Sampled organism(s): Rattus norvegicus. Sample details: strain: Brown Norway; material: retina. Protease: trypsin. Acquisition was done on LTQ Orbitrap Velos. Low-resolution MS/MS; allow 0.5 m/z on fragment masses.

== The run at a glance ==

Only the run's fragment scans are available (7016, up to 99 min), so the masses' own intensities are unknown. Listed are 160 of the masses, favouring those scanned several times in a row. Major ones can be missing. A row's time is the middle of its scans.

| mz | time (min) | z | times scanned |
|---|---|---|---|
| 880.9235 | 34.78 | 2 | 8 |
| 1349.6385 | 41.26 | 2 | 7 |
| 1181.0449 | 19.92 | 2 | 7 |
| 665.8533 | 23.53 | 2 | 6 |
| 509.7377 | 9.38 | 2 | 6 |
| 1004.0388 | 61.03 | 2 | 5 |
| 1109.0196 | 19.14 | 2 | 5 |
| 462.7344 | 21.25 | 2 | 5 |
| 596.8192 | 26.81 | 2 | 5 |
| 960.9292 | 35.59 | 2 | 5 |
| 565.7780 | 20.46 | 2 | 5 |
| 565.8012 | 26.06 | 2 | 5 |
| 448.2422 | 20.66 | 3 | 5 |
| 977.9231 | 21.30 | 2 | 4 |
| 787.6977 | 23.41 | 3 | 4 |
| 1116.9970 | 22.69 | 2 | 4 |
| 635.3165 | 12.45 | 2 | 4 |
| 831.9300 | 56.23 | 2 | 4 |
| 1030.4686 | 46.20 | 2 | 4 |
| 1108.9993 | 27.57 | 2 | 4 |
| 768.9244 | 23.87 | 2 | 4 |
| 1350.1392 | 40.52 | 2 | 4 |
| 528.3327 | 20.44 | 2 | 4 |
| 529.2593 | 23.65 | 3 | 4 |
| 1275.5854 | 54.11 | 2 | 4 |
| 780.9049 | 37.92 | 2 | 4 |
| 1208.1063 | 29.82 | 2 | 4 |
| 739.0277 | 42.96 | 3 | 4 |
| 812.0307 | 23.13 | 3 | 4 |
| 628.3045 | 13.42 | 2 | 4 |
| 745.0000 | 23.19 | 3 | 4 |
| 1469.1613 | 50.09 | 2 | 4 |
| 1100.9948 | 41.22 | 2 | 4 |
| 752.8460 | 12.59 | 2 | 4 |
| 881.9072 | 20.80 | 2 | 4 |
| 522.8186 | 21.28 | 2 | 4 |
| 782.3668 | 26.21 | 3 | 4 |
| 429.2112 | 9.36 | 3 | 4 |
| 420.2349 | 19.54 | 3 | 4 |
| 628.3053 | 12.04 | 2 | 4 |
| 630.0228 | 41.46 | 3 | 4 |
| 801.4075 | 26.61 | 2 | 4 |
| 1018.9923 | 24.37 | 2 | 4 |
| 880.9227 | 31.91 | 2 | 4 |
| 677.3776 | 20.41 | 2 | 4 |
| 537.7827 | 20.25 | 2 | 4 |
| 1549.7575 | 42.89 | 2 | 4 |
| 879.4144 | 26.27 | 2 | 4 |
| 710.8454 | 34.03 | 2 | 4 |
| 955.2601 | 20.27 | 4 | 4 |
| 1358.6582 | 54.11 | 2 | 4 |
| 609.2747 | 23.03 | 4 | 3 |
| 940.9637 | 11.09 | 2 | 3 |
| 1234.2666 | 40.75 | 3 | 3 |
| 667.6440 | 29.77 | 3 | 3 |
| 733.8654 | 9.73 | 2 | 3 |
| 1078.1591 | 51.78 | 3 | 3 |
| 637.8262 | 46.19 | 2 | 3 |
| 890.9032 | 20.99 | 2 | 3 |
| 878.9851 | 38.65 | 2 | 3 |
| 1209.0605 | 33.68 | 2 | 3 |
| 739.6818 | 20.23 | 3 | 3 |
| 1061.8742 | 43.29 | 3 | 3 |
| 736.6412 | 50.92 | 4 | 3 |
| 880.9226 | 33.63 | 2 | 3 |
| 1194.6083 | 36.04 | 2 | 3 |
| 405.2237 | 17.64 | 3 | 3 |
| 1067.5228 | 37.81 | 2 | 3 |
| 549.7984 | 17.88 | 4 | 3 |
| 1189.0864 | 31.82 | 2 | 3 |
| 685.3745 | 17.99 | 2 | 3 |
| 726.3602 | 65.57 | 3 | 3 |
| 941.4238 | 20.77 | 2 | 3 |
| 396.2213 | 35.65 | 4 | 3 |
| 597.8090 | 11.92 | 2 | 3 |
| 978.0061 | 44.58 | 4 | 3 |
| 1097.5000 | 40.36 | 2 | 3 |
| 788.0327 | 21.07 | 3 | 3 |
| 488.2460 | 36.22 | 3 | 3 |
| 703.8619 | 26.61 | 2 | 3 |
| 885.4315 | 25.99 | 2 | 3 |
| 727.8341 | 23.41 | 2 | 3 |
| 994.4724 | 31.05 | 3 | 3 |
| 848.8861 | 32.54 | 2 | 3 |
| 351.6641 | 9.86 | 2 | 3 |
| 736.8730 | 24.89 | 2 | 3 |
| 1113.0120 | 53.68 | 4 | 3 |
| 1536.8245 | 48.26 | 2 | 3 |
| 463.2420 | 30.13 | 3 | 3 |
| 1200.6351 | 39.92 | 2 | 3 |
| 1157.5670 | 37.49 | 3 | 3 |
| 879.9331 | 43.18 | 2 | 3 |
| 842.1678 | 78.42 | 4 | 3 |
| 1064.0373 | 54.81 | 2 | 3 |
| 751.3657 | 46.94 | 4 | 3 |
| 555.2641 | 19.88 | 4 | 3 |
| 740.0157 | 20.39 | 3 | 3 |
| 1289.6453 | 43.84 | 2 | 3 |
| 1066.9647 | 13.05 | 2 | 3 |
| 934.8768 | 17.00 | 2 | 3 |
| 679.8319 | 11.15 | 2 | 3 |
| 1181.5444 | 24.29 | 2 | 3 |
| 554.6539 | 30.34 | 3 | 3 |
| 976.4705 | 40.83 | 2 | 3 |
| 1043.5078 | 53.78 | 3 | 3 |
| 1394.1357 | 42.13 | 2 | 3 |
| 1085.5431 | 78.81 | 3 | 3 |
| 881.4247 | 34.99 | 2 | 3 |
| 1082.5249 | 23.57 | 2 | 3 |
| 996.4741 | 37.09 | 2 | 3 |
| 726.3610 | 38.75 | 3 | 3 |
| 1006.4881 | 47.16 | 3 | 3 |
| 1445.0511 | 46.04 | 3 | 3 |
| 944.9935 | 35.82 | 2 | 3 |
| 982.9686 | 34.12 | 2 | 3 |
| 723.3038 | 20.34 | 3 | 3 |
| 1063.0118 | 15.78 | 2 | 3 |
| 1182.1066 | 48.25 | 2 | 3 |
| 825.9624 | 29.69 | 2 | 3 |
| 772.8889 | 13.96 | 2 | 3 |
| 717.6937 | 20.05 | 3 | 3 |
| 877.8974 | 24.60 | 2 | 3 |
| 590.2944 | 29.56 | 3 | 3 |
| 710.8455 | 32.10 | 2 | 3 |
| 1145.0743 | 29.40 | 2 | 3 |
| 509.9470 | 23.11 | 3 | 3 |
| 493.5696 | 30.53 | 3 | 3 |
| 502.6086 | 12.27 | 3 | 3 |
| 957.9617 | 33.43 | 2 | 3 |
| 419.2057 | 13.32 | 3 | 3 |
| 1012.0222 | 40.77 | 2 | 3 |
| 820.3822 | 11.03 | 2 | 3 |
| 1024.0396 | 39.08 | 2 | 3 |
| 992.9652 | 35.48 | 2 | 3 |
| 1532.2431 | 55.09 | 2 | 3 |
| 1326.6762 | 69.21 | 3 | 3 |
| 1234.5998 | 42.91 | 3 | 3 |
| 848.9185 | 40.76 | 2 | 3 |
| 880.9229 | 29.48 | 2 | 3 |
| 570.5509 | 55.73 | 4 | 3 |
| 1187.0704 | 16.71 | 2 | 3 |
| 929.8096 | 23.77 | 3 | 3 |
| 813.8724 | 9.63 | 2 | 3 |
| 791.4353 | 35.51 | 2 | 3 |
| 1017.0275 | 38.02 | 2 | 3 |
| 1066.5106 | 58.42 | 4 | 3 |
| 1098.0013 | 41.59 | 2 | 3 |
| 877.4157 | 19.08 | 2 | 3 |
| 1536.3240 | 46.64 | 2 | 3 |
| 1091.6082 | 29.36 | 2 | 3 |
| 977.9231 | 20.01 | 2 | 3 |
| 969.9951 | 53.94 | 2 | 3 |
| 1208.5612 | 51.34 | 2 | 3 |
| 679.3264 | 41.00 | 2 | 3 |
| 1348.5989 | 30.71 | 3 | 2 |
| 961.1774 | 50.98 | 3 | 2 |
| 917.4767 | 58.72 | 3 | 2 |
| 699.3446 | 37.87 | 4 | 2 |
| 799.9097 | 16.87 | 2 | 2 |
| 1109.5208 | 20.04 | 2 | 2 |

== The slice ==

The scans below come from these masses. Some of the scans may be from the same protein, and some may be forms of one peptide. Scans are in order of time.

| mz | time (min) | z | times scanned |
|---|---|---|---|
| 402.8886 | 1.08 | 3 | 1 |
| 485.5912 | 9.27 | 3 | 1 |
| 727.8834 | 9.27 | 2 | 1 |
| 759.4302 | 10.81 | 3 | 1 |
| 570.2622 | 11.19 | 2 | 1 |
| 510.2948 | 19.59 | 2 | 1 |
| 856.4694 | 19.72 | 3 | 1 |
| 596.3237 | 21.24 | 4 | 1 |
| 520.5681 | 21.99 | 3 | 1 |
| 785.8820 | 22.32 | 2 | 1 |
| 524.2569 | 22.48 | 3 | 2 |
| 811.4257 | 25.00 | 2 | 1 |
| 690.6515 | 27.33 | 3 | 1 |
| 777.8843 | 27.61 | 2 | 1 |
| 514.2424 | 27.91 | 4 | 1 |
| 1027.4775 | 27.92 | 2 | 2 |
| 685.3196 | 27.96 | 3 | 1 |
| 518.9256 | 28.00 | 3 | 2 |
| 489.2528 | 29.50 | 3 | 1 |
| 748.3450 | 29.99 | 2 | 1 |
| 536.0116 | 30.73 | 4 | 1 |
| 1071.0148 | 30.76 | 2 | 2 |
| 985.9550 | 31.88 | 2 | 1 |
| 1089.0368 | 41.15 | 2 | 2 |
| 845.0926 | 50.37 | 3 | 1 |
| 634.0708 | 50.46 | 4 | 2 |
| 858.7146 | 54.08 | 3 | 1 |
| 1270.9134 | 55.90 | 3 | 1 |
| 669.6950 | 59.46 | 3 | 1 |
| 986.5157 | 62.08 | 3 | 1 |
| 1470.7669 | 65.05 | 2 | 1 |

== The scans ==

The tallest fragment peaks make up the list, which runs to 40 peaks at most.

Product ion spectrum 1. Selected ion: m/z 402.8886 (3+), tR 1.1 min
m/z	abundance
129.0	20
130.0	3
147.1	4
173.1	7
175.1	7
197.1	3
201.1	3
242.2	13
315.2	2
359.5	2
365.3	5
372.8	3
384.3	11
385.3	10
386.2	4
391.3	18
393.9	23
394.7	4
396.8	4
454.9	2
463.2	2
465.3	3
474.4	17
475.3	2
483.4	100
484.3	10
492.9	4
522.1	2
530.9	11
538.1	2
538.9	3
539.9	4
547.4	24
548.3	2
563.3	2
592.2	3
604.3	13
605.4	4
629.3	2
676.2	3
Fragment matches: 147.1 (y1 +K) | 463.2 (y4 +NAM) | 592.2 (y5 +E) | 454.9 (y8++ +TSK) | 483.4 (y9++ +G) | 547.4 (y10++ +K) | 242.2 (b2 +LK) | 372.8 (b7++) | 465.3 (b9++ +NA) | 530.9 (b10++ +M) | 129.0 (y1-H2O) | 474.4 (y9-H2O++)
First choice: LKGTSKENAMK (confidence 99%)
From: Acyl-CoA-binding protein (Dbi, P11030)

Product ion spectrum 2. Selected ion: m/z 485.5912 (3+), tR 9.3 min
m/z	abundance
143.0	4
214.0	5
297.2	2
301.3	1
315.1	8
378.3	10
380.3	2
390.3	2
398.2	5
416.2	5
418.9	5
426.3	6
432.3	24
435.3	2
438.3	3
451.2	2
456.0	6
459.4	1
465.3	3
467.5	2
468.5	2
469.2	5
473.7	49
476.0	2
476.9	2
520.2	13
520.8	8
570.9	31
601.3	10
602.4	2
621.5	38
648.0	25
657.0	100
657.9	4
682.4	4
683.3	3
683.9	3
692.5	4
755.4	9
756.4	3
Fragment matches: 601.3 (y6) | 755.4 (y8 +PG) | 378.3 (y8++) | 435.3 (y9++ +N) | 520.2 (y11++ +AV) | 570.9 (y12++ +T) | 621.5 (y13++ +T) | 657.0 (y14++ +A) | 692.5 (y15++ +A) | 143.0 (b2 +AA) | 214.0 (b3 +A) | 416.2 (b5 +TT) | 648.0 (y14-H2O++) | 432.3 (y14-H2O+++) | 297.2 (b4-H2O) | 398.2 (b5-H2O) | 469.2 (b6-H2O) | 682.4 (b8-H2O) | 602.4 (y6 13C) | 756.4 (y8 13C)
First choice: AAATTAVNPGPDGKGK (confidence 99%)
From: Beta-crystallin B1 (Crybb1, P02523)

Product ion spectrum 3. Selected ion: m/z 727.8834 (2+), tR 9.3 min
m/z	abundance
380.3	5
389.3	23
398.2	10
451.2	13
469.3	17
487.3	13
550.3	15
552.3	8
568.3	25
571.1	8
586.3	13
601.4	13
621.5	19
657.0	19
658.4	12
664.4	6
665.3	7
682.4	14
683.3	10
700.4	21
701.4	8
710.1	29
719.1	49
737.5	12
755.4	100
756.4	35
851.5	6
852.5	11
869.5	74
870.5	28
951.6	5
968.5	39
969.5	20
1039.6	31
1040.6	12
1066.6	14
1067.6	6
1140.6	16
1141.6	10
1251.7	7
The same neutral mass as scan 2, in a different charge state and at about the same time. Recurring here: scan 2's y6, y8, y12++, y13++ and y14++.
Fragment matches: 389.3 (y4) | 601.4 (y6 +PD) | 658.4 (y7 +G) | 755.4 (y8 +P) | 869.5 (y9 +N) | 968.5 (y10 +V) | 1039.6 (y11 +A) | 1140.6 (y12 +T) | 571.1 (y12++) | 621.5 (y13++ +T) | 657.0 (y14++ +A) | 487.3 (b6) | 586.3 (b7 +V) | 700.4 (b8 +N) | 1066.6 (b12) | 1251.7 (b14 +GK) | 737.5 (y8-H2O) | 851.5 (y9-H2O) | 852.5 (y9-NH3) | 398.2 (b5-H2O) | 469.3 (b6-H2O) | 568.3 (b7-H2O) | 682.4 (b8-H2O) | 719.1 (p-H2O++) | 701.4 (b8 13C) | 756.4 (y8 13C) | 870.5 (y9 13C) | 969.5 (y10 13C) | 1040.6 (y11 13C) | 1067.6 (b12 13C) | 1141.6 (y12 13C)
First choice: AAATTAVNPGPDGKGK (confidence 99%)
From: Beta-crystallin B1 (Crybb1, P02523)

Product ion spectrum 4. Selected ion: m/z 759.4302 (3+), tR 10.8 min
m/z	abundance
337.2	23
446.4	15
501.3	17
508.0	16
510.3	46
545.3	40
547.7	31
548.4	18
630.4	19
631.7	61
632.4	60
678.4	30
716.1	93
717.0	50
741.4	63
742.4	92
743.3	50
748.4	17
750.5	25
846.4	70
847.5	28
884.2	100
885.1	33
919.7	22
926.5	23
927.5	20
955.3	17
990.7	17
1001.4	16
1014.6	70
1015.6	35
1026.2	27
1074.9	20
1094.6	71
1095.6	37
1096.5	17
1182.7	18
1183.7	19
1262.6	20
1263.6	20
Fragment matches: 630.4 (y5) | 926.5 (y8 +PAK) | 1094.6 (y10 +PA) | 1262.6 (y12 +PA) | 631.7 (y12++) | 716.1 (y14++ +PA) | 501.3 (y15+++ +A) | 884.2 (y18++ +PAP) | 919.7 (y19++ +A) | 955.3 (y20++ +A) | 990.7 (y21++ +A) | 1026.2 (y22++ +A) | 1074.9 (y23++ +P) | 510.3 (b6) | 678.4 (b8 +PA) | 846.4 (b10 +PA) | 1014.6 (b12 +PA) | 508.0 (b12++) | 1182.7 (b14 +PA) | 1001.4 (b22++) | 741.4 (y6-NH3) | 847.5 (b10 13C) | 1015.6 (b12 13C) | 1095.6 (y10 13C) | 1263.6 (y12 13C)
First choice: KPAAAAPAPAPAPAPAPAKPKEEK (confidence 99%)
From: Myosin light chain 1/3, skeletal muscle isoform (Myl1, P02600)

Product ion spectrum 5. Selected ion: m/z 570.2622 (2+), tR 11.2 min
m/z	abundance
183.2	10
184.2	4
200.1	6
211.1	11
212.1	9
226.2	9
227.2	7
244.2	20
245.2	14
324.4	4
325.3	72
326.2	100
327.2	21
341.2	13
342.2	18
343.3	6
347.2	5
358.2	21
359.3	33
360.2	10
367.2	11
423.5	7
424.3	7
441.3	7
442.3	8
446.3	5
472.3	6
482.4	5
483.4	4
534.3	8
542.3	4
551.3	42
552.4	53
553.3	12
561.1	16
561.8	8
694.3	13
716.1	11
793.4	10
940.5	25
Fragment matches: 694.3 (y6) | 793.4 (y7 +V) | 940.5 (y8 +F) | 200.1 (b2 +AQ) | 347.2 (b3 +F) | 446.3 (b4 +V) | 244.2 (y2-H2O) | 183.2 (b2-NH3) | 561.1 (p-H2O++)
First choice: AQFVSC[Carbamidomethyl]GQDK (confidence 90%)
From: Echinoderm microtubule-associated protein-like 2 (Eml2, Q6P6T4)

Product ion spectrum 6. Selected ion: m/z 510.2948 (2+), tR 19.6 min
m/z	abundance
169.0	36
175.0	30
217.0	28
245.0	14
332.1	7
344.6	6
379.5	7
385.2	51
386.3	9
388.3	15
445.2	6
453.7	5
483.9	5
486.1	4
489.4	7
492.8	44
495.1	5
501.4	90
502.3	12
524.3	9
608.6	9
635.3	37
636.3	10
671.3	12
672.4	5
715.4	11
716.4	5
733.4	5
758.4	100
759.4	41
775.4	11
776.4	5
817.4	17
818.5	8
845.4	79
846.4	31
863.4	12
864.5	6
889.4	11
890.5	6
Fragment matches: 175.0 (y1 +R) | 385.2 (y3 +PI) | 344.6 (y5++ +FR) | 775.4 (y6 +S) | 388.3 (y6++) | 453.7 (y7++ +M) | 245.0 (b2 +LM) | 332.1 (b3 +S) | 635.3 (b5 +FR) | 845.4 (b7 +PI) | 524.3 (y4-NH3) | 671.3 (y5-NH3) | 758.4 (y6-NH3) | 889.4 (y7-NH3) | 715.4 (b6-NH3) | 217.0 (a2) | 817.4 (a7) | 501.4 (p-H2O++) | 386.3 (y3 13C) | 636.3 (b5 13C) | 672.4 (y5-NH3 13C) | 716.4 (b6-NH3 13C) | 759.4 (y6-NH3 13C) | 776.4 (y6 13C) | 846.4 (b7 13C) | 890.5 (y7-NH3 13C)
First choice: LMSFRPIR (confidence 99%)
From: Beta-crystallin B1 (Crybb1, P02523)

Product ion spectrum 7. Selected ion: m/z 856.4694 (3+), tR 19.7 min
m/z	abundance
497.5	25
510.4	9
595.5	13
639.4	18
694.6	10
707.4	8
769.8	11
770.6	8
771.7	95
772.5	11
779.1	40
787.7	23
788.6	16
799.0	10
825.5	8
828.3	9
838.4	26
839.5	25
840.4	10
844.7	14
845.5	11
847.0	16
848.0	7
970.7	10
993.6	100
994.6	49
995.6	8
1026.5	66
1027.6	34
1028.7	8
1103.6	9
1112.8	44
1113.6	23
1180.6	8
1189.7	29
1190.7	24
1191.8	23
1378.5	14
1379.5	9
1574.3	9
Fragment matches: 639.4 (y6) | 825.5 (y8 +SV) | 993.6 (y10 +PA) | 497.5 (y10++) | 1189.7 (y12 +PV) | 595.5 (y12++) | 694.6 (y14++ +PT) | 771.7 (y16++ +PG) | 1112.8 (y24++) | 1026.5 (b12) | 1180.6 (b14 +PG) | 787.7 (b18++) | 1103.6 (y24-H2O++) | 779.1 (b18-H2O++) | 994.6 (y10 13C) | 1027.6 (b12 13C) | 1190.7 (y12 13C)
First choice: GKGTPSTGTAPAPGPTPVPASVPRPAAK (confidence 90%)
From: Beta-crystallin B1 (Crybb1, P02523)

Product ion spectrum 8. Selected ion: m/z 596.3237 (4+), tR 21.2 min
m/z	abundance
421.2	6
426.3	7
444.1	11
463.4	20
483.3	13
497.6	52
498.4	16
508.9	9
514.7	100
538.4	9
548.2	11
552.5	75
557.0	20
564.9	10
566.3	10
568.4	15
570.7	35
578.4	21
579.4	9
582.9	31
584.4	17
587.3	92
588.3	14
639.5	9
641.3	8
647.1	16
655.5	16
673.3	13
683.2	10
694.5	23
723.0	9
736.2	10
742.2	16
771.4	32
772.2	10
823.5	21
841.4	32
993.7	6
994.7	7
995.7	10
Relative to scan 7, the neutral mass is about 185.12 Da lighter. Shared peaks include scan 7's y6, y10, y10++, y14++ and y16++. Moved by the same mass: scan 7's b12 to 841.4 (b10 here), b14 to 995.7 (b12 here).
Fragment matches: 639.5 (y6) | 993.7 (y10) | 497.6 (y10++) | 694.5 (y14++) | 463.4 (y14+++) | 723.0 (y15++ +G) | 771.4 (y16++ +P) | 514.7 (y16+++) | 570.7 (y18+++ +PA) | 444.1 (b5) | 673.3 (b8 +GTA) | 841.4 (b10 +PA) | 421.2 (b10++) | 995.7 (b12 +PG) | 426.3 (b5-H2O) | 483.3 (b6-H2O) | 584.4 (b7-H2O)
First choice: GTPSTGTAPAPGPTPVPASVPRPAAK (confidence 90%)
From: Beta-crystallin B1 (Crybb1, P02523)

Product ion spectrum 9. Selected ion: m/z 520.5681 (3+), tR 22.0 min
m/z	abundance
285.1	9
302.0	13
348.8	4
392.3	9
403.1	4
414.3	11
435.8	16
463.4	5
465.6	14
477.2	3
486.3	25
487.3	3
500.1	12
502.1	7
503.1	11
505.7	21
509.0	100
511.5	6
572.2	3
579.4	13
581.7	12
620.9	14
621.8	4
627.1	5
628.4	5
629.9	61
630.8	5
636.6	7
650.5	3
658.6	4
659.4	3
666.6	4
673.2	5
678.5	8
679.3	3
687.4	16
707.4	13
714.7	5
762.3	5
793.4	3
Fragment matches: 392.3 (y6++) | 435.8 (y7++ +S) | 486.3 (y8++ +T) | 579.4 (y9++ +W) | 629.9 (y10++ +T) | 687.4 (y11++ +D) | 302.0 (b2 +WD) | 403.1 (b3 +T) | 620.9 (y10-H2O++)
First choice: WDTWTSSYRSDR (confidence 99%)
From: Beta-crystallin B1 (Crybb1, P02523)

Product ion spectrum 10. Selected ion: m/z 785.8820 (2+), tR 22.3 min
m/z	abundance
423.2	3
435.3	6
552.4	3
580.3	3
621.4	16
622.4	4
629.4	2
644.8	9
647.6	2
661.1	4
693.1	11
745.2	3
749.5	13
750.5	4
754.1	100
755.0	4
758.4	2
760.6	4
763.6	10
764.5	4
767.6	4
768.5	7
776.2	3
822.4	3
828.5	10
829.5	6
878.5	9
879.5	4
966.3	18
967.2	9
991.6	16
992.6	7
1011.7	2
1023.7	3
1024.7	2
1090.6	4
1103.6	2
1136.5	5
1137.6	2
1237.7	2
Fragment matches: 435.3 (y3 +YPR) | 621.4 (y5 +GE) | 749.5 (y6 +K) | 878.5 (y7 +E) | 991.6 (y8 +L) | 1090.6 (y9 +V) | 1237.7 (y10 +F) | 693.1 (y11++ +M[Oxidation]) | 580.3 (b5) | 822.4 (b7 +LE) | 1136.5 (b10 +KGE) | 552.4 (a5) | 622.4 (y5 13C) | 750.5 (y6 13C) | 879.5 (y7 13C) | 992.6 (y8 13C) | 1137.6 (b10 13C)
First choice: GEM[Oxidation]FVLEKGEYPR (confidence 99%)
From: Beta-crystallin B1 (Crybb1, P02523)

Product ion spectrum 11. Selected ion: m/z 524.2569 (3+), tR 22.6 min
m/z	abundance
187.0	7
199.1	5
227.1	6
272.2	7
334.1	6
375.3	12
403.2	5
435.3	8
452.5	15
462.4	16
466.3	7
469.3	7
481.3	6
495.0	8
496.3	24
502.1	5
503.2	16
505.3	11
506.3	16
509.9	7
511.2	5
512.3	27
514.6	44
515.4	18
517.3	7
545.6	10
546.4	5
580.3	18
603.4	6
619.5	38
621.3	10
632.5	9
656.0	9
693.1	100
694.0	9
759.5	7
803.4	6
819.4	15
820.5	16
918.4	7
Same neutral mass as scan 10, in a different charge state and at about the same time. Shared peaks include scan 10's b5, y3, y5 and y11++.
Fragment matches: 272.2 (y2 +PR) | 435.3 (y3 +Y) | 621.3 (y5 +GE) | 375.3 (y6++ +K) | 496.3 (y8++ +LE) | 545.6 (y9++ +V) | 619.5 (y10++ +F) | 693.1 (y11++ +M[Oxidation]) | 462.4 (y11+++) | 505.3 (y12+++ +E) | 187.0 (b2 +GE) | 334.1 (b3 +M[Oxidation]) | 481.3 (b4 +F) | 580.3 (b5 +V) | 603.4 (y5-H2O)
First choice: GEM[Oxidation]FVLEKGEYPR (confidence 99%)
From: Beta-crystallin B1 (Crybb1, P02523)

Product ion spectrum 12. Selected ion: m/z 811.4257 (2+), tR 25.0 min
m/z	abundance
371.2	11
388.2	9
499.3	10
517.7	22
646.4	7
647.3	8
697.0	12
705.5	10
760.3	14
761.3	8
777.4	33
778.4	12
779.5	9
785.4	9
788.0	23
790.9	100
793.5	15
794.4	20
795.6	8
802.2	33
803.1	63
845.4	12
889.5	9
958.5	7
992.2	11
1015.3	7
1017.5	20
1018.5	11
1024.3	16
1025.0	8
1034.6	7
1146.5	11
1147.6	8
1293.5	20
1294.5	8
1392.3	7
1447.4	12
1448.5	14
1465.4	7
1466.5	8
Fragment matches: 388.2 (y3 +GRR) | 777.4 (y6 +NFQ) | 1034.6 (y8 +QE) | 517.7 (y8++) | 705.5 (y11++ +VFE) | 845.4 (b7) | 1447.4 (b12) | 371.2 (y3-NH3) | 499.3 (y4-NH3) | 646.4 (y5-NH3) | 760.3 (y6-NH3) | 889.5 (y7-NH3) | 1017.5 (y8-NH3) | 1146.5 (y9-NH3) | 1293.5 (y10-NH3) | 802.2 (p-H2O++) | 761.3 (y6-NH3 13C) | 778.4 (y6 13C) | 1018.5 (y8-NH3 13C) | 1147.6 (y9-NH3 13C) | 1294.5 (y10-NH3 13C) | 1448.5 (b12 13C)
First choice: LVVFEQENFQGRR (confidence 90%)
From: Beta-crystallin B1 (Crybb1, P02523)

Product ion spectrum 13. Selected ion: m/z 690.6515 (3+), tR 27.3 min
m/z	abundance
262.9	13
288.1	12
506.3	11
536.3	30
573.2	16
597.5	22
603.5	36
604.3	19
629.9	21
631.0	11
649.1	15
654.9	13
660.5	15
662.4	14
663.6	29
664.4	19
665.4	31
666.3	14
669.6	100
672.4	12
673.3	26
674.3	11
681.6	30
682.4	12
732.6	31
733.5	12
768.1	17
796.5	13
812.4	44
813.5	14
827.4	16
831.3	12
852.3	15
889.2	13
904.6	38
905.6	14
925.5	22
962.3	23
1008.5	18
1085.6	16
Fragment matches: 536.3 (y5) | 665.4 (y6 +E) | 812.4 (y7 +F) | 925.5 (y8 +L) | 1085.6 (y9 +C[Carbamidomethyl]) | 732.6 (y12++ +HKI) | 904.6 (y15++ +SQE) | 603.5 (y15+++) | 573.2 (b9++) | 629.9 (b10++ +L) | 768.1 (b12++ +FE) | 796.5 (b13++ +G) | 889.2 (b15++ +AN) | 654.9 (y11-H2O++) | 962.3 (y16++ or b16++) | 666.3 (y6 13C) | 813.5 (y7 13C)
First choice: M[Oxidation]DSQEHKIC[Carbamidomethyl]LFEGANFK (confidence 99%)
From: Beta-crystallin B1 (Crybb1, P02523)

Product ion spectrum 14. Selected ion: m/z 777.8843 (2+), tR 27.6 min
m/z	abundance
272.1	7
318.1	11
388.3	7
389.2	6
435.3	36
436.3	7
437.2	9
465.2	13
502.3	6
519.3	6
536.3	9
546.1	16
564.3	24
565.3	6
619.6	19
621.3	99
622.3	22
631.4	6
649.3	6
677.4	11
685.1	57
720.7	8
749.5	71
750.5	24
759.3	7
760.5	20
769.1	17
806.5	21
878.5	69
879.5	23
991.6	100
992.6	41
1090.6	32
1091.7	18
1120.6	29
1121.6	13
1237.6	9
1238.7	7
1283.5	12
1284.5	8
Against scan 11, this peptide measures about 15.99 Da lighter. Shared peaks include that scan's y2, y3, y5, y9++ and y10++. Moved by the same mass, divided by the ion's charge: scan 11's b3 to 318.1, b4 to 465.2, y11++ to 685.1.
Fragment matches: 272.1 (y2 +PR) | 435.3 (y3 +Y) | 621.3 (y5 +GE) | 749.5 (y6 +K) | 878.5 (y7 +E) | 991.6 (y8 +L) | 1090.6 (y9 +V) | 546.1 (y9++) | 1237.6 (y10 +F) | 619.6 (y10++) | 685.1 (y11++ +M) | 318.1 (b3 +GEM) | 465.2 (b4 +F) | 677.4 (b6 +VL) | 806.5 (b7 +E) | 1120.6 (b10 +KGE) | 437.2 (a4) | 536.3 (a5) | 649.3 (a6) | 564.3 (b5 or y4) | 769.1 (p-H2O++) | 436.3 (y3 13C) | 622.3 (y5 13C) | 750.5 (y6 13C) | 879.5 (y7 13C) | 992.6 (y8 13C) | 1091.7 (y9 13C) | 1121.6 (b10 13C) | 1238.7 (y10 13C)
First choice: GEMFVLEKGEYPR (confidence 99%)
From: Beta-crystallin B1 (Crybb1, P02523)

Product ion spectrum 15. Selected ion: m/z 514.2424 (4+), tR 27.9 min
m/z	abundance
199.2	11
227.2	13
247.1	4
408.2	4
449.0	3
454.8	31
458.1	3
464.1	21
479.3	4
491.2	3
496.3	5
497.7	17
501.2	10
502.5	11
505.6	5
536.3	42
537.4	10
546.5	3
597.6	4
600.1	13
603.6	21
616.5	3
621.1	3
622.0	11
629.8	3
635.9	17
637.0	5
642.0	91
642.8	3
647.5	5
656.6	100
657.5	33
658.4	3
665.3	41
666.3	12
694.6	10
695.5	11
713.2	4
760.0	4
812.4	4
Against scan 13, this peptide measures about 15.99 Da lighter. Recurring here: that scan's y5, y6, y7 and y15+++. Moved by the same mass, divided by the ion's charge: that scan's b10++ to 622.0, b12++ to 760.0.
Fragment matches: 408.2 (y3 +NFK) | 479.3 (y4 +A) | 536.3 (y5 +G) | 665.3 (y6 +E) | 812.4 (y7 +F) | 600.1 (y10++ +IC[Carbamidomethyl]L) | 603.6 (y15+++) | 642.0 (y16+++ +D) | 247.1 (b2 +MD) | 622.0 (b10++) | 695.5 (b11++ +F) | 464.1 (b11+++) | 760.0 (b12++ +E) | 537.4 (y5 13C) | 666.3 (y6 13C)
First choice: MDSQEHKIC[Carbamidomethyl]LFEGANFK (confidence 99%)
From: Beta-crystallin B1 (Crybb1, P02523)

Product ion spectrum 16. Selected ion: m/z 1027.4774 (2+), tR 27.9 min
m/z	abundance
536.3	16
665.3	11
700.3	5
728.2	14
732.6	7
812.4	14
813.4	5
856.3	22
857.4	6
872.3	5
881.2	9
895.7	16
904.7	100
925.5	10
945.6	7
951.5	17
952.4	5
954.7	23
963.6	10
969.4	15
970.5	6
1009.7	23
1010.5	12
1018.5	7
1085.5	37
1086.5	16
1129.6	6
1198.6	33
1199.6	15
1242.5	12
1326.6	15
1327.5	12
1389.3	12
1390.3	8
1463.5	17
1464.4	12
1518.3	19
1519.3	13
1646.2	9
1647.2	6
The same neutral mass as scan 15, at another charge and at about the same time. Shared peaks include scan 15's y5, y6 and y7.
Fragment matches: 536.3 (y5) | 665.3 (y6 +E) | 812.4 (y7 +F) | 925.5 (y8 +L) | 1085.5 (y9 +C[Carbamidomethyl]) | 1198.6 (y10 +I) | 1326.6 (y11 +K) | 732.6 (y12++ +H) | 904.7 (y15++ +SQE) | 728.2 (b6) | 856.3 (b7 +K) | 969.4 (b8 +I) | 1129.6 (b9 +C[Carbamidomethyl]) | 1242.5 (b10 +L) | 954.7 (b16++) | 700.3 (a6) | 1018.5 (p-H2O++) | 813.4 (y7 13C) | 857.4 (b7 13C) | 970.5 (b8 13C) | 1086.5 (y9 13C) | 1199.6 (y10 13C) | 1327.5 (y11 13C)
First choice: MDSQEHKIC[Carbamidomethyl]LFEGANFK (confidence 99%)
From: Beta-crystallin B1 (Crybb1, P02523)

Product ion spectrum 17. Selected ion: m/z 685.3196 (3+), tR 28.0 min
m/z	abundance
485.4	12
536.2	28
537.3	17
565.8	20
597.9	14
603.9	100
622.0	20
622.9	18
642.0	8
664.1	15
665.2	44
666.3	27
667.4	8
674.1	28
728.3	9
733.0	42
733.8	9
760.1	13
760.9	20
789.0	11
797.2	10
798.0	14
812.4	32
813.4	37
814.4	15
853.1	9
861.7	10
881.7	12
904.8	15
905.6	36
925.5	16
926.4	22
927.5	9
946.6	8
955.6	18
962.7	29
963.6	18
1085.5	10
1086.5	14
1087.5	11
Same neutral mass as scan 16, in a different charge state and at about the same time. Recurring here: that scan's b6, y5, y6, y7, y8, y9 and y15++.
Fragment matches: 536.2 (y5) | 665.2 (y6 +E) | 812.4 (y7 +F) | 925.5 (y8 +L) | 1085.5 (y9 +C[Carbamidomethyl]) | 664.1 (y11++ +KI) | 797.2 (y13++ +EH) | 904.8 (y15++ +SQ) | 728.3 (b6) | 485.4 (b8++ +KI) | 622.0 (b10++ +C[Carbamidomethyl]L) | 760.1 (b12++ +FE)
First choice: MDSQEHKIC[Carbamidomethyl]LFEGANFK (confidence 99%)
From: Beta-crystallin B1 (Crybb1, P02523)

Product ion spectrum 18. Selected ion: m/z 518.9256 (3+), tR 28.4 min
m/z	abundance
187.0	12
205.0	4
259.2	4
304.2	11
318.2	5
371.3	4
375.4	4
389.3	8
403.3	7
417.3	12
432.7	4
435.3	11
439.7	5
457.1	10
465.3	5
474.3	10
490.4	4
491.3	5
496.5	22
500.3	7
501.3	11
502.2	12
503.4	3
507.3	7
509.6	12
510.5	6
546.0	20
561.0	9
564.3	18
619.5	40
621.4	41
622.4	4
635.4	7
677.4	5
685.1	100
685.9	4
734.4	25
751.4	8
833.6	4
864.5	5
Same neutral mass as scan 14, at another charge. Recurring here: that scan's b3, b4, b6, y3, y5, y9++, y10++ and y11++.
Fragment matches: 435.3 (y3 +YPR) | 621.4 (y5 +GE) | 375.4 (y6++ +K) | 439.7 (y7++ +E) | 546.0 (y9++ +VL) | 619.5 (y10++ +F) | 685.1 (y11++ +M) | 457.1 (y11+++) | 187.0 (b2 +GE) | 318.2 (b3 +M) | 465.3 (b4 +F) | 677.4 (b6 +VL) | 561.0 (b10++) | 417.3 (y3-H2O) | 496.5 (y8++ or b9++) | 564.3 (y4 or b5) | 622.4 (y5 13C)
First choice: GEMFVLEKGEYPR (confidence 99%)
From: Beta-crystallin B1 (Crybb1, P02523)

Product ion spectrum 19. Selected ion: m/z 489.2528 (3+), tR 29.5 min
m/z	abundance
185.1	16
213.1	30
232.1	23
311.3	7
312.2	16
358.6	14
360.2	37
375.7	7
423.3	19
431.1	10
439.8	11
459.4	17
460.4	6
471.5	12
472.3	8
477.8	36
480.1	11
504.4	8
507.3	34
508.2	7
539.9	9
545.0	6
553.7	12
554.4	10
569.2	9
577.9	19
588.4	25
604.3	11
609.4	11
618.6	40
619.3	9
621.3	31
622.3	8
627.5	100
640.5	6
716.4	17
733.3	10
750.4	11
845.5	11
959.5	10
Against scan 12, this peptide measures about 156.10 Da lighter. Recurring here: that scan's b7. Moved by the same mass, divided by the ion's charge: that scan's y3 to 232.1 (y2 here), y6 to 621.3 (y5 here), y8++ to 439.8 (y7++ here), y11++ to 627.5 (y10++ here).
Fragment matches: 232.1 (y2 +GR) | 360.2 (y3 +Q) | 507.3 (y4 +F) | 621.3 (y5 +N) | 311.3 (y5++) | 750.4 (y6 +E) | 375.7 (y6++) | 439.8 (y7++ +Q) | 504.4 (y8++ +E) | 577.9 (y9++ +F) | 627.5 (y10++ +V) | 213.1 (b2 +LV) | 312.2 (b3 +V) | 459.4 (b4 +F) | 588.4 (b5 +E) | 716.4 (b6 +Q) | 845.5 (b7 +E) | 423.3 (b7++) | 959.5 (b8 +N) | 553.7 (b9++ +F) | 604.3 (y5-NH3) | 733.3 (y6-NH3) | 471.5 (b8-H2O++) | 545.0 (b9-H2O++) | 185.1 (a2) | 460.4 (b4 13C) | 508.2 (y4 13C) | 622.3 (y5 13C)
First choice: LVVFEQENFQGR (confidence 99%)
From: Beta-crystallin B1 (Crybb1, P02523)

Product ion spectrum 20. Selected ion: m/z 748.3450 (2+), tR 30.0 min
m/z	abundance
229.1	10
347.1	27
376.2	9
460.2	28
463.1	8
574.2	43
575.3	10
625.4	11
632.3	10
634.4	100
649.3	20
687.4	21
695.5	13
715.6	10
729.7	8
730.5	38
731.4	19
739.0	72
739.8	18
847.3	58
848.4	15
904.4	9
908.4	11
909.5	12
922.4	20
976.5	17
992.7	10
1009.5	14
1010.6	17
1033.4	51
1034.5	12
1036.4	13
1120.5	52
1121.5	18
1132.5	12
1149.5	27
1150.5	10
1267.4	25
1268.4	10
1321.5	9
Fragment matches: 347.1 (y3 +GDR) | 460.2 (y4 +L) | 574.2 (y5 +N) | 687.4 (y6 +L) | 847.3 (y7 +C[Carbamidomethyl]) | 976.5 (y8 +E) | 1033.4 (y9 +G) | 1120.5 (y10 +S) | 1267.4 (y11 +F) | 634.4 (y11++) | 229.1 (b2 +VE) | 376.2 (b3 +F) | 463.1 (b4 +S) | 649.3 (b6 +GE) | 922.4 (b8 +C[Carbamidomethyl]L) | 1036.4 (b9 +N) | 1149.5 (b10 +L) | 1321.5 (b12 +GD) | 625.4 (y11-H2O++) | 904.4 (b8-H2O) | 1132.5 (b10-NH3) | 739.0 (p-H2O++) | 575.3 (y5 13C) | 848.4 (y7 13C) | 1034.5 (y9 13C) | 1121.5 (y10 13C) | 1150.5 (b10 13C) | 1268.4 (y11 13C)
First choice: VEFSGEC[Carbamidomethyl]LNLGDR (confidence 99%)
From: Beta-crystallin B1 (Crybb1, P02523)

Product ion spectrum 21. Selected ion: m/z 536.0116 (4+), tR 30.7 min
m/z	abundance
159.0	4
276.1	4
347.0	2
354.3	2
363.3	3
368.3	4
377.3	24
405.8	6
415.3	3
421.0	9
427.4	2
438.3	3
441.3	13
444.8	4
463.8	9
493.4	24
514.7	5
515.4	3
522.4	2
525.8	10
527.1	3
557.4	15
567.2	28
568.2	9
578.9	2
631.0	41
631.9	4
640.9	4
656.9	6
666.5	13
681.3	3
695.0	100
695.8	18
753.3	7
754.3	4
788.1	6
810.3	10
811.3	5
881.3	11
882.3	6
Fragment matches: 493.4 (y8++) | 557.4 (y9++ +Q) | 631.0 (y10++ +F) | 666.5 (y11++ +A) | 695.0 (y12++ +G) | 463.8 (y12+++) | 788.1 (y13++ +W) | 525.8 (y13+++) | 438.3 (b3 +HWN) | 567.2 (b4 +E) | 753.3 (b5 +W) | 377.3 (b5++) | 810.3 (b6 +G) | 405.8 (b6++) | 881.3 (b7 +A) | 441.3 (b7++) | 514.7 (b8++ +F) | 578.9 (b9++ +Q) | 421.0 (y10+++ or b3-NH3) | 159.0 (W immonium) | 568.2 (b4 13C) | 754.3 (b5 13C) | 811.3 (b6 13C) | 882.3 (b7 13C)
First choice: HWNEWGAFQPQMQAVRR (confidence 99%)
From: Beta-crystallin B1 (Crybb1, P02523)

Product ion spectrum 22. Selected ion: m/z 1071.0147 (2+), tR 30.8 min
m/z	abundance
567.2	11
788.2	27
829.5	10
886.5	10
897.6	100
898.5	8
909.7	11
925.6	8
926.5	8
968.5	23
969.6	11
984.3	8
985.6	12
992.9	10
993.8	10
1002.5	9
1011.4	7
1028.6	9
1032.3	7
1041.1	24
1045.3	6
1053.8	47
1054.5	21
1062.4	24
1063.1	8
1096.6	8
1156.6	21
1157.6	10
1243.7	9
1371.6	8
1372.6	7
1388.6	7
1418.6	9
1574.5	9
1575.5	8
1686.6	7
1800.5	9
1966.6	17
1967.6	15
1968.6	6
Fragment matches: 985.6 (y8) | 1388.6 (y12) | 788.2 (y13++ +W) | 909.7 (y15++ +NE) | 1002.5 (y16++ +W) | 567.2 (b4) | 1028.6 (b8) | 1156.6 (b9 +Q) | 984.3 (b16++) | 968.5 (y8-NH3) | 1096.6 (y9-NH3) | 1243.7 (y10-NH3) | 1371.6 (y12-NH3) | 1011.4 (b8-NH3) | 969.6 (y8-NH3 13C) | 1157.6 (b9 13C) | 1372.6 (y12-NH3 13C)
First choice: HWNEWGAFQPQMQAVRR (confidence 90%)
From: Beta-crystallin B1 (Crybb1, P02523)

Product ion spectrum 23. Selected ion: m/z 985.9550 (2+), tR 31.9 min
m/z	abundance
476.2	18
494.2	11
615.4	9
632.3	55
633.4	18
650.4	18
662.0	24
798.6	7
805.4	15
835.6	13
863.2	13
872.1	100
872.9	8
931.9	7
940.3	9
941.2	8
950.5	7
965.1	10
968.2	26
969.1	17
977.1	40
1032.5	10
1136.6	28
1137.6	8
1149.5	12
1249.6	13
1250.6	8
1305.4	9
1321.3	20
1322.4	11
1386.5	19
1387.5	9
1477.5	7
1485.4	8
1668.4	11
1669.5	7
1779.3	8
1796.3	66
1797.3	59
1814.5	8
Relative to scan 20, this peptide measures about 475.22 Da heavier. Shared peaks include scan 20's b10 and b12. Shifted by that mass, divided by the ion's charge: scan 20's y11++ to 872.1 (y15++ here).
Fragment matches: 494.2 (y4) | 650.4 (y5 +R) | 662.0 (y11++) | 798.6 (y14++ +SGE) | 872.1 (y15++ +F) | 1149.5 (b10) | 1321.3 (b12 +GD) | 1477.5 (b13 +R) | 476.2 (y4-H2O) | 632.3 (y5-H2O) | 805.4 (y7-NH3) | 1032.5 (y9-NH3) | 1305.4 (y11-NH3) | 977.1 (p-H2O++) | 633.4 (y5-H2O 13C)
First choice: VEFSGEC[Carbamidomethyl]LNLGDRGFDR (confidence 90%)
From: Beta-crystallin B1 (Crybb1, P02523)

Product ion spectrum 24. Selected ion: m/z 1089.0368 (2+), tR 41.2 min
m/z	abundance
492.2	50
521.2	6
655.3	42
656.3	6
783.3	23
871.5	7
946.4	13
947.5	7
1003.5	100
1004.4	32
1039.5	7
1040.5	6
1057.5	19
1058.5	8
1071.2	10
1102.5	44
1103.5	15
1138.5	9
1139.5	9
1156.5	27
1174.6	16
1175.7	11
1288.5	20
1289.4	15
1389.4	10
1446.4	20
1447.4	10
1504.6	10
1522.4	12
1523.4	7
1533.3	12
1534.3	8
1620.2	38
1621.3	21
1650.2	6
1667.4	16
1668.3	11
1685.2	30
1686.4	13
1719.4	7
Fragment matches: 492.2 (y4) | 655.3 (y5 +Y) | 783.3 (y6 +Q) | 946.4 (y7 +Y) | 1003.5 (y8 +G) | 1102.5 (y9 +V) | 1288.5 (y10 +W) | 1039.5 (y19++) | 1174.6 (b12) | 871.5 (b10-H2O) | 1057.5 (b11-H2O) | 1156.5 (b12-H2O) | 1504.6 (b15-H2O) | 656.3 (y5 13C) | 947.5 (y7 13C) | 1004.4 (y8 13C) | 1058.5 (b11-H2O 13C) | 1103.5 (y9 13C) | 1175.7 (b12 13C) | 1289.4 (y10 13C)
First choice: VGSITVSSGTWVGYQYPGYR (confidence 99%)
From: Beta-crystallin B1 (Crybb1, P02523)

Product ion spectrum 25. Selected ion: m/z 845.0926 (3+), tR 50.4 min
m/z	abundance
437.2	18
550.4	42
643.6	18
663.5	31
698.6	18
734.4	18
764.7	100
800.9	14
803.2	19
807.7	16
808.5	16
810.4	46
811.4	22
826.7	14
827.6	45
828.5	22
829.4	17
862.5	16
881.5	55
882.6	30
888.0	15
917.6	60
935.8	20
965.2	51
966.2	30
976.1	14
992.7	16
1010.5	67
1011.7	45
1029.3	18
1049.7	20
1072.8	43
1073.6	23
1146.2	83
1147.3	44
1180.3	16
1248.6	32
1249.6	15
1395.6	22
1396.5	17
Fragment matches: 437.2 (y3 +FDR) | 550.4 (y4 +L) | 663.5 (y5 +L) | 810.4 (y6 +F) | 881.5 (y7 +A) | 1010.5 (y8 +E) | 643.6 (y10++ +FK) | 965.2 (y15++) | 1029.3 (y16++ +K) | 1072.8 (y17++ +S) | 1146.2 (y18++ +F) | 764.7 (y18+++) | 807.7 (y19+++ +E) | 734.4 (b6) | 1248.6 (b10) | 1395.6 (b11 +F) | 698.6 (b11++) | 826.7 (b13++ +KE) | 935.8 (b15++ +AF) | 992.7 (b16++ +L) | 1180.3 (b19++ +LFD) | 862.5 (b7 or b14++) | 811.4 (y6 13C) | 882.6 (y7 13C) | 1011.7 (y8 13C) | 1249.6 (b10 13C) | 1396.5 (b11 13C)
First choice: IEFSKEQQEEFKEAFLLFDR (confidence 99%)
From: Myosin light chain 1/3, skeletal muscle isoform (Myl1, P02600)

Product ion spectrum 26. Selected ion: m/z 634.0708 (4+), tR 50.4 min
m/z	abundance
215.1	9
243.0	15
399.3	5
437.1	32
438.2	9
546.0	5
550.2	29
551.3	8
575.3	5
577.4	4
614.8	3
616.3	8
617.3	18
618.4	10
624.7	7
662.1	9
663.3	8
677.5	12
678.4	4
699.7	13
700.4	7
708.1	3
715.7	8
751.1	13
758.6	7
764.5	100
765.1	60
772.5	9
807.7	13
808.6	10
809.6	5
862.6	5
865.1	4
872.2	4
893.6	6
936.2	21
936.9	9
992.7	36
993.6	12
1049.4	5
The same neutral mass as scan 25, in a different charge state and at about the same time. Shared peaks include that scan's b15++, b16++, y3, y4, y5, y18+++ and y19+++.
Fragment matches: 437.1 (y3 +FDR) | 550.2 (y4 +L) | 663.3 (y5 +L) | 708.1 (y11++) | 772.5 (y12++ +E) | 715.7 (y17+++) | 764.5 (y18+++ +F) | 807.7 (y19+++ +E) | 243.0 (b2 +IE) | 624.7 (b10++) | 936.2 (b15++) | 992.7 (b16++ +L) | 662.1 (b16+++) | 215.1 (a2) | 577.4 (a5) | 699.7 (b17+++ or y11-NH3++) | 438.2 (y3 13C) | 551.3 (y4 13C)
First choice: IEFSKEQQEEFKEAFLLFDR (confidence 99%)
From: Myosin light chain 1/3, skeletal muscle isoform (Myl1, P02600)

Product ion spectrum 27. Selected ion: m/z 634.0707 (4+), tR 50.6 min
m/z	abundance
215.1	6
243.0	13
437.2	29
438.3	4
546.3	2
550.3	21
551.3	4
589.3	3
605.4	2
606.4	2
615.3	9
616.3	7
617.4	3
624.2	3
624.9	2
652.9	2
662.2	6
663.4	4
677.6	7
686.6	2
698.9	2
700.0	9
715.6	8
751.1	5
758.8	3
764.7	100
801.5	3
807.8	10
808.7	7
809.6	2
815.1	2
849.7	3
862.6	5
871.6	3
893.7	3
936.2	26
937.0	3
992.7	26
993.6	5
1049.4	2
The same precursor as scan 26 and at about the same time. Recurring here: scan 26's b2, b15++, b16++, y3, y4, y17+++, y18+++ and y19+++.
Fragment matches: 437.2 (y3 +FDR) | 550.3 (y4 +L) | 715.6 (y17+++) | 764.7 (y18+++ +F) | 807.8 (y19+++ +E) | 243.0 (b2 +IE) | 605.4 (b5 +FSK) | 936.2 (b15++) | 992.7 (b16++ +L) | 700.0 (b17+++ +L) | 215.1 (a2) | 438.3 (y3 13C) | 551.3 (y4 13C)
First choice: IEFSKEQQEEFKEAFLLFDR (confidence 99%)
From: Myosin light chain 1/3, skeletal muscle isoform (Myl1, P02600)

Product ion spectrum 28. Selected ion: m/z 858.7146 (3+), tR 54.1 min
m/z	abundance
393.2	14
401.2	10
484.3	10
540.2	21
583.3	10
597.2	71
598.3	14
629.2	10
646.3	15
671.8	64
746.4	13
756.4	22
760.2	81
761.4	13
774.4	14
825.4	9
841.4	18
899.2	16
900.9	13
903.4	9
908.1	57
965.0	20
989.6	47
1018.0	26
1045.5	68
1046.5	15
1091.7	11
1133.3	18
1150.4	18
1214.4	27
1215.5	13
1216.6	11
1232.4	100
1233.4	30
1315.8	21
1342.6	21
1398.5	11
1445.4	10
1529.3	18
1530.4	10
Fragment matches: 393.2 (y3 +CDR) | 540.2 (y4 +F) | 597.2 (y5 +G) | 760.2 (y6 +Y) | 1045.5 (y8 +WV) | 1342.6 (y11 +PSL) | 671.8 (y11++) | 900.9 (y15++) | 965.0 (y16++ +Q) | 646.3 (b6) | 774.4 (b7 +Q) | 903.4 (b8 +E) | 1133.3 (b10 +DD) | 1232.4 (b11 +V) | 908.1 (b16++) | 989.6 (b17++ +Y) | 1018.0 (b18++ +G) | 1091.7 (b19++ +F) | 841.4 (y7-H2O) | 629.2 (b6-NH3) | 1214.4 (b11-H2O) | 1398.5 (b13-H2O) | 756.4 (b14-H2O++ or b7-H2O) | 598.3 (y5 13C) | 761.4 (y6 13C) | 1046.5 (y8 13C) | 1215.5 (b11-H2O 13C) | 1233.4 (b11 13C)
First choice: GNTMEIQEDDVPSLWVYGFCDR (confidence 99%)
From: Beta-crystallin B1 (Crybb1, P02523)

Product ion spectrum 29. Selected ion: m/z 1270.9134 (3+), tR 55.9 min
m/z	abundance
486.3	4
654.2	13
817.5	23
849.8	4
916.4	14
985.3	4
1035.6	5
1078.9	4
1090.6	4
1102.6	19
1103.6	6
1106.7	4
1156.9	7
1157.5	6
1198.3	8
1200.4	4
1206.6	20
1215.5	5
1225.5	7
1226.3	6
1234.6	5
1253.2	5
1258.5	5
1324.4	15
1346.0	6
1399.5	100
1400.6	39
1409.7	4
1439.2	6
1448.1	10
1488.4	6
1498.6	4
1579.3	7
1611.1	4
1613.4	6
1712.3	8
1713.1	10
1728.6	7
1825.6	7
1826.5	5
Fragment matches: 654.2 (y5) | 817.5 (y6 +Y) | 916.4 (y7 +V) | 1102.6 (y8 +W) | 1215.5 (y9 +L) | 1399.5 (y11 +PS) | 1498.6 (y12 +V) | 1728.6 (y14 +DD) | 1713.1 (y29++) | 1156.9 (b20++) | 1206.6 (b21++ +V) | 1448.1 (b25++) | 1579.3 (b27++ +VY) | 1090.6 (b19-H2O++) | 1346.0 (b24-H2O++) | 1439.2 (b25-H2O++) | 1198.3 (y9-NH3 or b21-NH3++) | 1103.6 (y8 13C) | 1400.6 (y11 13C)
First choice: IC[Carbamidomethyl]LFEGANFKGNTMEIQEDDVPSLWVYGFC[Carbamidomethyl]DR (confidence 90%)
From: Beta-crystallin B1 (Crybb1, P02523)

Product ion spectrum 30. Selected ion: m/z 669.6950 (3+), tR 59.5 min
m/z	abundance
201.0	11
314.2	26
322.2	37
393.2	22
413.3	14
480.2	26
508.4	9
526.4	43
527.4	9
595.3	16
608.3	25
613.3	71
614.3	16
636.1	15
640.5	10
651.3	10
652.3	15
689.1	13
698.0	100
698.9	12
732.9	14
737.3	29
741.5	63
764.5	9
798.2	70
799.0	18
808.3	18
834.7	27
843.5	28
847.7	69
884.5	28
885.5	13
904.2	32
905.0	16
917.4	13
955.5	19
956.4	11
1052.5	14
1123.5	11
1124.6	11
Fragment matches: 322.2 (y2 +FR) | 393.2 (y3 +A) | 480.2 (y4 +S) | 608.3 (y5 +Q) | 737.3 (y6 +E) | 884.5 (y7 +F) | 955.5 (y8 +A) | 698.0 (y12++) | 741.5 (y13++ +S) | 798.2 (y14++ +L) | 847.7 (y15++ +V) | 904.2 (y16++ +I) | 201.0 (b2 +SL) | 314.2 (b3 +I) | 413.3 (b4 +V) | 526.4 (b5 +L) | 613.3 (b6 +S) | 1052.5 (b10) | 1123.5 (b11 +A) | 636.1 (b12++ +F) | 764.5 (b14++ +EQ) | 808.3 (b15++ +S) | 843.5 (b16++ +A) | 917.4 (b17++ +F) | 508.4 (b5-H2O) | 595.3 (b6-H2O) | 652.3 (b7-H2O) | 527.4 (b5 13C) | 614.3 (b6 13C) | 885.5 (y7 13C) | 956.4 (y8 13C)
First choice: SLIVLSGPWVAFEQSAFR (confidence 99%)
From: Beta-crystallin B1 (Crybb1, P02523)

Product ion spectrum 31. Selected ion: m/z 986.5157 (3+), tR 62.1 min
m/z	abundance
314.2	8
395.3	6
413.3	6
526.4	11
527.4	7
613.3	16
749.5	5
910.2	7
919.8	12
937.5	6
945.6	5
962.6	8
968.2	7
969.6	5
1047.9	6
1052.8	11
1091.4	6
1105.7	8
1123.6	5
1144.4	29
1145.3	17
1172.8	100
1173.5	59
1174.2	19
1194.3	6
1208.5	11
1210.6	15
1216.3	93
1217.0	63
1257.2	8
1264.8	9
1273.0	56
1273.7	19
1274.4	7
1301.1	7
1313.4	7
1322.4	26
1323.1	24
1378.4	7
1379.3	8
Fragment matches: 1144.4 (y19++) | 1172.8 (y20++ +G) | 1216.3 (y21++ +S) | 1273.0 (y22++ +L) | 1322.4 (y23++ +V) | 919.8 (y24+++ +I) | 314.2 (b3 +SLI) | 413.3 (b4 +V) | 526.4 (b5 +L) | 613.3 (b6 +S) | 1052.8 (b10) | 1123.6 (b11 +A) | 395.3 (b4-H2O) | 749.5 (b8-H2O) | 1105.7 (b11-H2O)
First choice: SLIVLSGPWVAFEQSAFRGEM[Oxidation]FVLEK with an M+1 precursor (confidence 90%)
From: Beta-crystallin B1 (Crybb1, P02523)

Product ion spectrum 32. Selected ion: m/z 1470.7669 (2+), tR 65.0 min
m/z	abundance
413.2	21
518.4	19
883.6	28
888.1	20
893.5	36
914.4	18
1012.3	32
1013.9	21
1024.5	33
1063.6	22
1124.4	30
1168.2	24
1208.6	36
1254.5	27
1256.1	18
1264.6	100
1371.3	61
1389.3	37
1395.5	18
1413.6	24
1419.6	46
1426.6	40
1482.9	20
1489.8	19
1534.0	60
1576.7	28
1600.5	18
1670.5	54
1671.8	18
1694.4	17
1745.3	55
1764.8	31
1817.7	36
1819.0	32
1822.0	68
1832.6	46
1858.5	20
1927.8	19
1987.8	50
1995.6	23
Against scan 30, this peptide measures about 933.46 Da heavier. Shared peaks include scan 30's b4. Moved by the same mass, divided by the ion's charge: scan 30's y4 to 1413.6 (y12 here), y6 to 1670.5 (y14 here), y7 to 1817.7 (y15 here), y14++ to 1264.6 (y22++ here).
Fragment matches: 1413.6 (y12) | 1670.5 (y14 +EQ) | 1817.7 (y15 +F) | 1987.8 (y17 +VA) | 1264.6 (y22++) | 413.2 (b4) | 1832.6 (b17) | 1395.5 (y12-H2O)
First choice: SLIVLSGPWVAFEQSAFRGEMFVLEK (confidence 90%)
From: Beta-crystallin B1 (Crybb1, P02523)

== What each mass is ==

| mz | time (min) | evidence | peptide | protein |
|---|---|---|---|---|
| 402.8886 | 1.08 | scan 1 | LKGTSKENAMK | Dbi |
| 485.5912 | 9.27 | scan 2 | AAATTAVNPGPDGKGK | Crybb1 |
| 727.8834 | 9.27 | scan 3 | AAATTAVNPGPDGKGK | Crybb1 |
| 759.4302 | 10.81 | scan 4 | KPAAAAPAPAPAPAPAPAKPKEEK | Myl1 |
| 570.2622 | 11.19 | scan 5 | AQFVSC[Carbamidomethyl]GQDK | Eml2 |
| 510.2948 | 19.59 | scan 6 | LMSFRPIR | Crybb1 |
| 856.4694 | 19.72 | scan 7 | GKGTPSTGTAPAPGPTPVPASVPRPAAK | Crybb1 |
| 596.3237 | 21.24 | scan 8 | GTPSTGTAPAPGPTPVPASVPRPAAK | Crybb1 |
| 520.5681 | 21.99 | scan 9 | WDTWTSSYRSDR | Crybb1 |
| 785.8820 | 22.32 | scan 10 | GEM[Oxidation]FVLEKGEYPR | Crybb1 |
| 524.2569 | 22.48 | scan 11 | GEM[Oxidation]FVLEKGEYPR | Crybb1 |
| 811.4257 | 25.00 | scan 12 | LVVFEQENFQGRR | Crybb1 |
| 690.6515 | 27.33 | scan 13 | M[Oxidation]DSQEHKIC[Carbamidomethyl]LFEGANFK | Crybb1 |
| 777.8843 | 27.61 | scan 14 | GEMFVLEKGEYPR | Crybb1 |
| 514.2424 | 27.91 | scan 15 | MDSQEHKIC[Carbamidomethyl]LFEGANFK | Crybb1 |
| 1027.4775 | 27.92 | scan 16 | MDSQEHKIC[Carbamidomethyl]LFEGANFK | Crybb1 |
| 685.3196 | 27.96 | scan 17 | MDSQEHKIC[Carbamidomethyl]LFEGANFK | Crybb1 |
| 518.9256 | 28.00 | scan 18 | GEMFVLEKGEYPR | Crybb1 |
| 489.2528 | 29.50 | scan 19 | LVVFEQENFQGR | Crybb1 |
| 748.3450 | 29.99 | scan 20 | VEFSGEC[Carbamidomethyl]LNLGDR | Crybb1 |
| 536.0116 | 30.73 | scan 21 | HWNEWGAFQPQMQAVRR | Crybb1 |
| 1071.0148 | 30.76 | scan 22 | HWNEWGAFQPQMQAVRR | Crybb1 |
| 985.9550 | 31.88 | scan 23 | VEFSGEC[Carbamidomethyl]LNLGDRGFDR | Crybb1 |
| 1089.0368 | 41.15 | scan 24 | VGSITVSSGTWVGYQYPGYR | Crybb1 |
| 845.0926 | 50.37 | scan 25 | IEFSKEQQEEFKEAFLLFDR | Myl1 |
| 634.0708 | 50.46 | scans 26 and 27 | IEFSKEQQEEFKEAFLLFDR | Myl1 |
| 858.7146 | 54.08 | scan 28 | GNTMEIQEDDVPSLWVYGFCDR | Crybb1 |
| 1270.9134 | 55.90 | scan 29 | IC[Carbamidomethyl]LFEGANFKGNTMEIQEDDVPSLWVYGFC[Carbamidomethyl]DR | Crybb1 |
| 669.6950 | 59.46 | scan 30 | SLIVLSGPWVAFEQSAFR | Crybb1 |
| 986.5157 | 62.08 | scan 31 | SLIVLSGPWVAFEQSAFRGEM[Oxidation]FVLEK with an M+1 precursor | Crybb1 |
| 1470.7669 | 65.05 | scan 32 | SLIVLSGPWVAFEQSAFRGEMFVLEK | Crybb1 |

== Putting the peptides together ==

- Scans 2, 3, 6, 7, 8, 9, 10, 11, 12, 13, 14, 15, 16, 17, 18, 19, 20, 21, 22, 23, 24, 28, 29, 30, 31 and 32: 17 peptides of Beta-crystallin B1 (Crybb1, P02523). These scans cover residues 7-48, 59-88, 91-200 and 213-229 of its 250 residues.
- Scans 4, 25, 26 and 27: 2 peptides of Myosin light chain 1/3, skeletal muscle isoform (Myl1, P02600). These scans cover residues 9-32 and 40-59 of its 189 residues.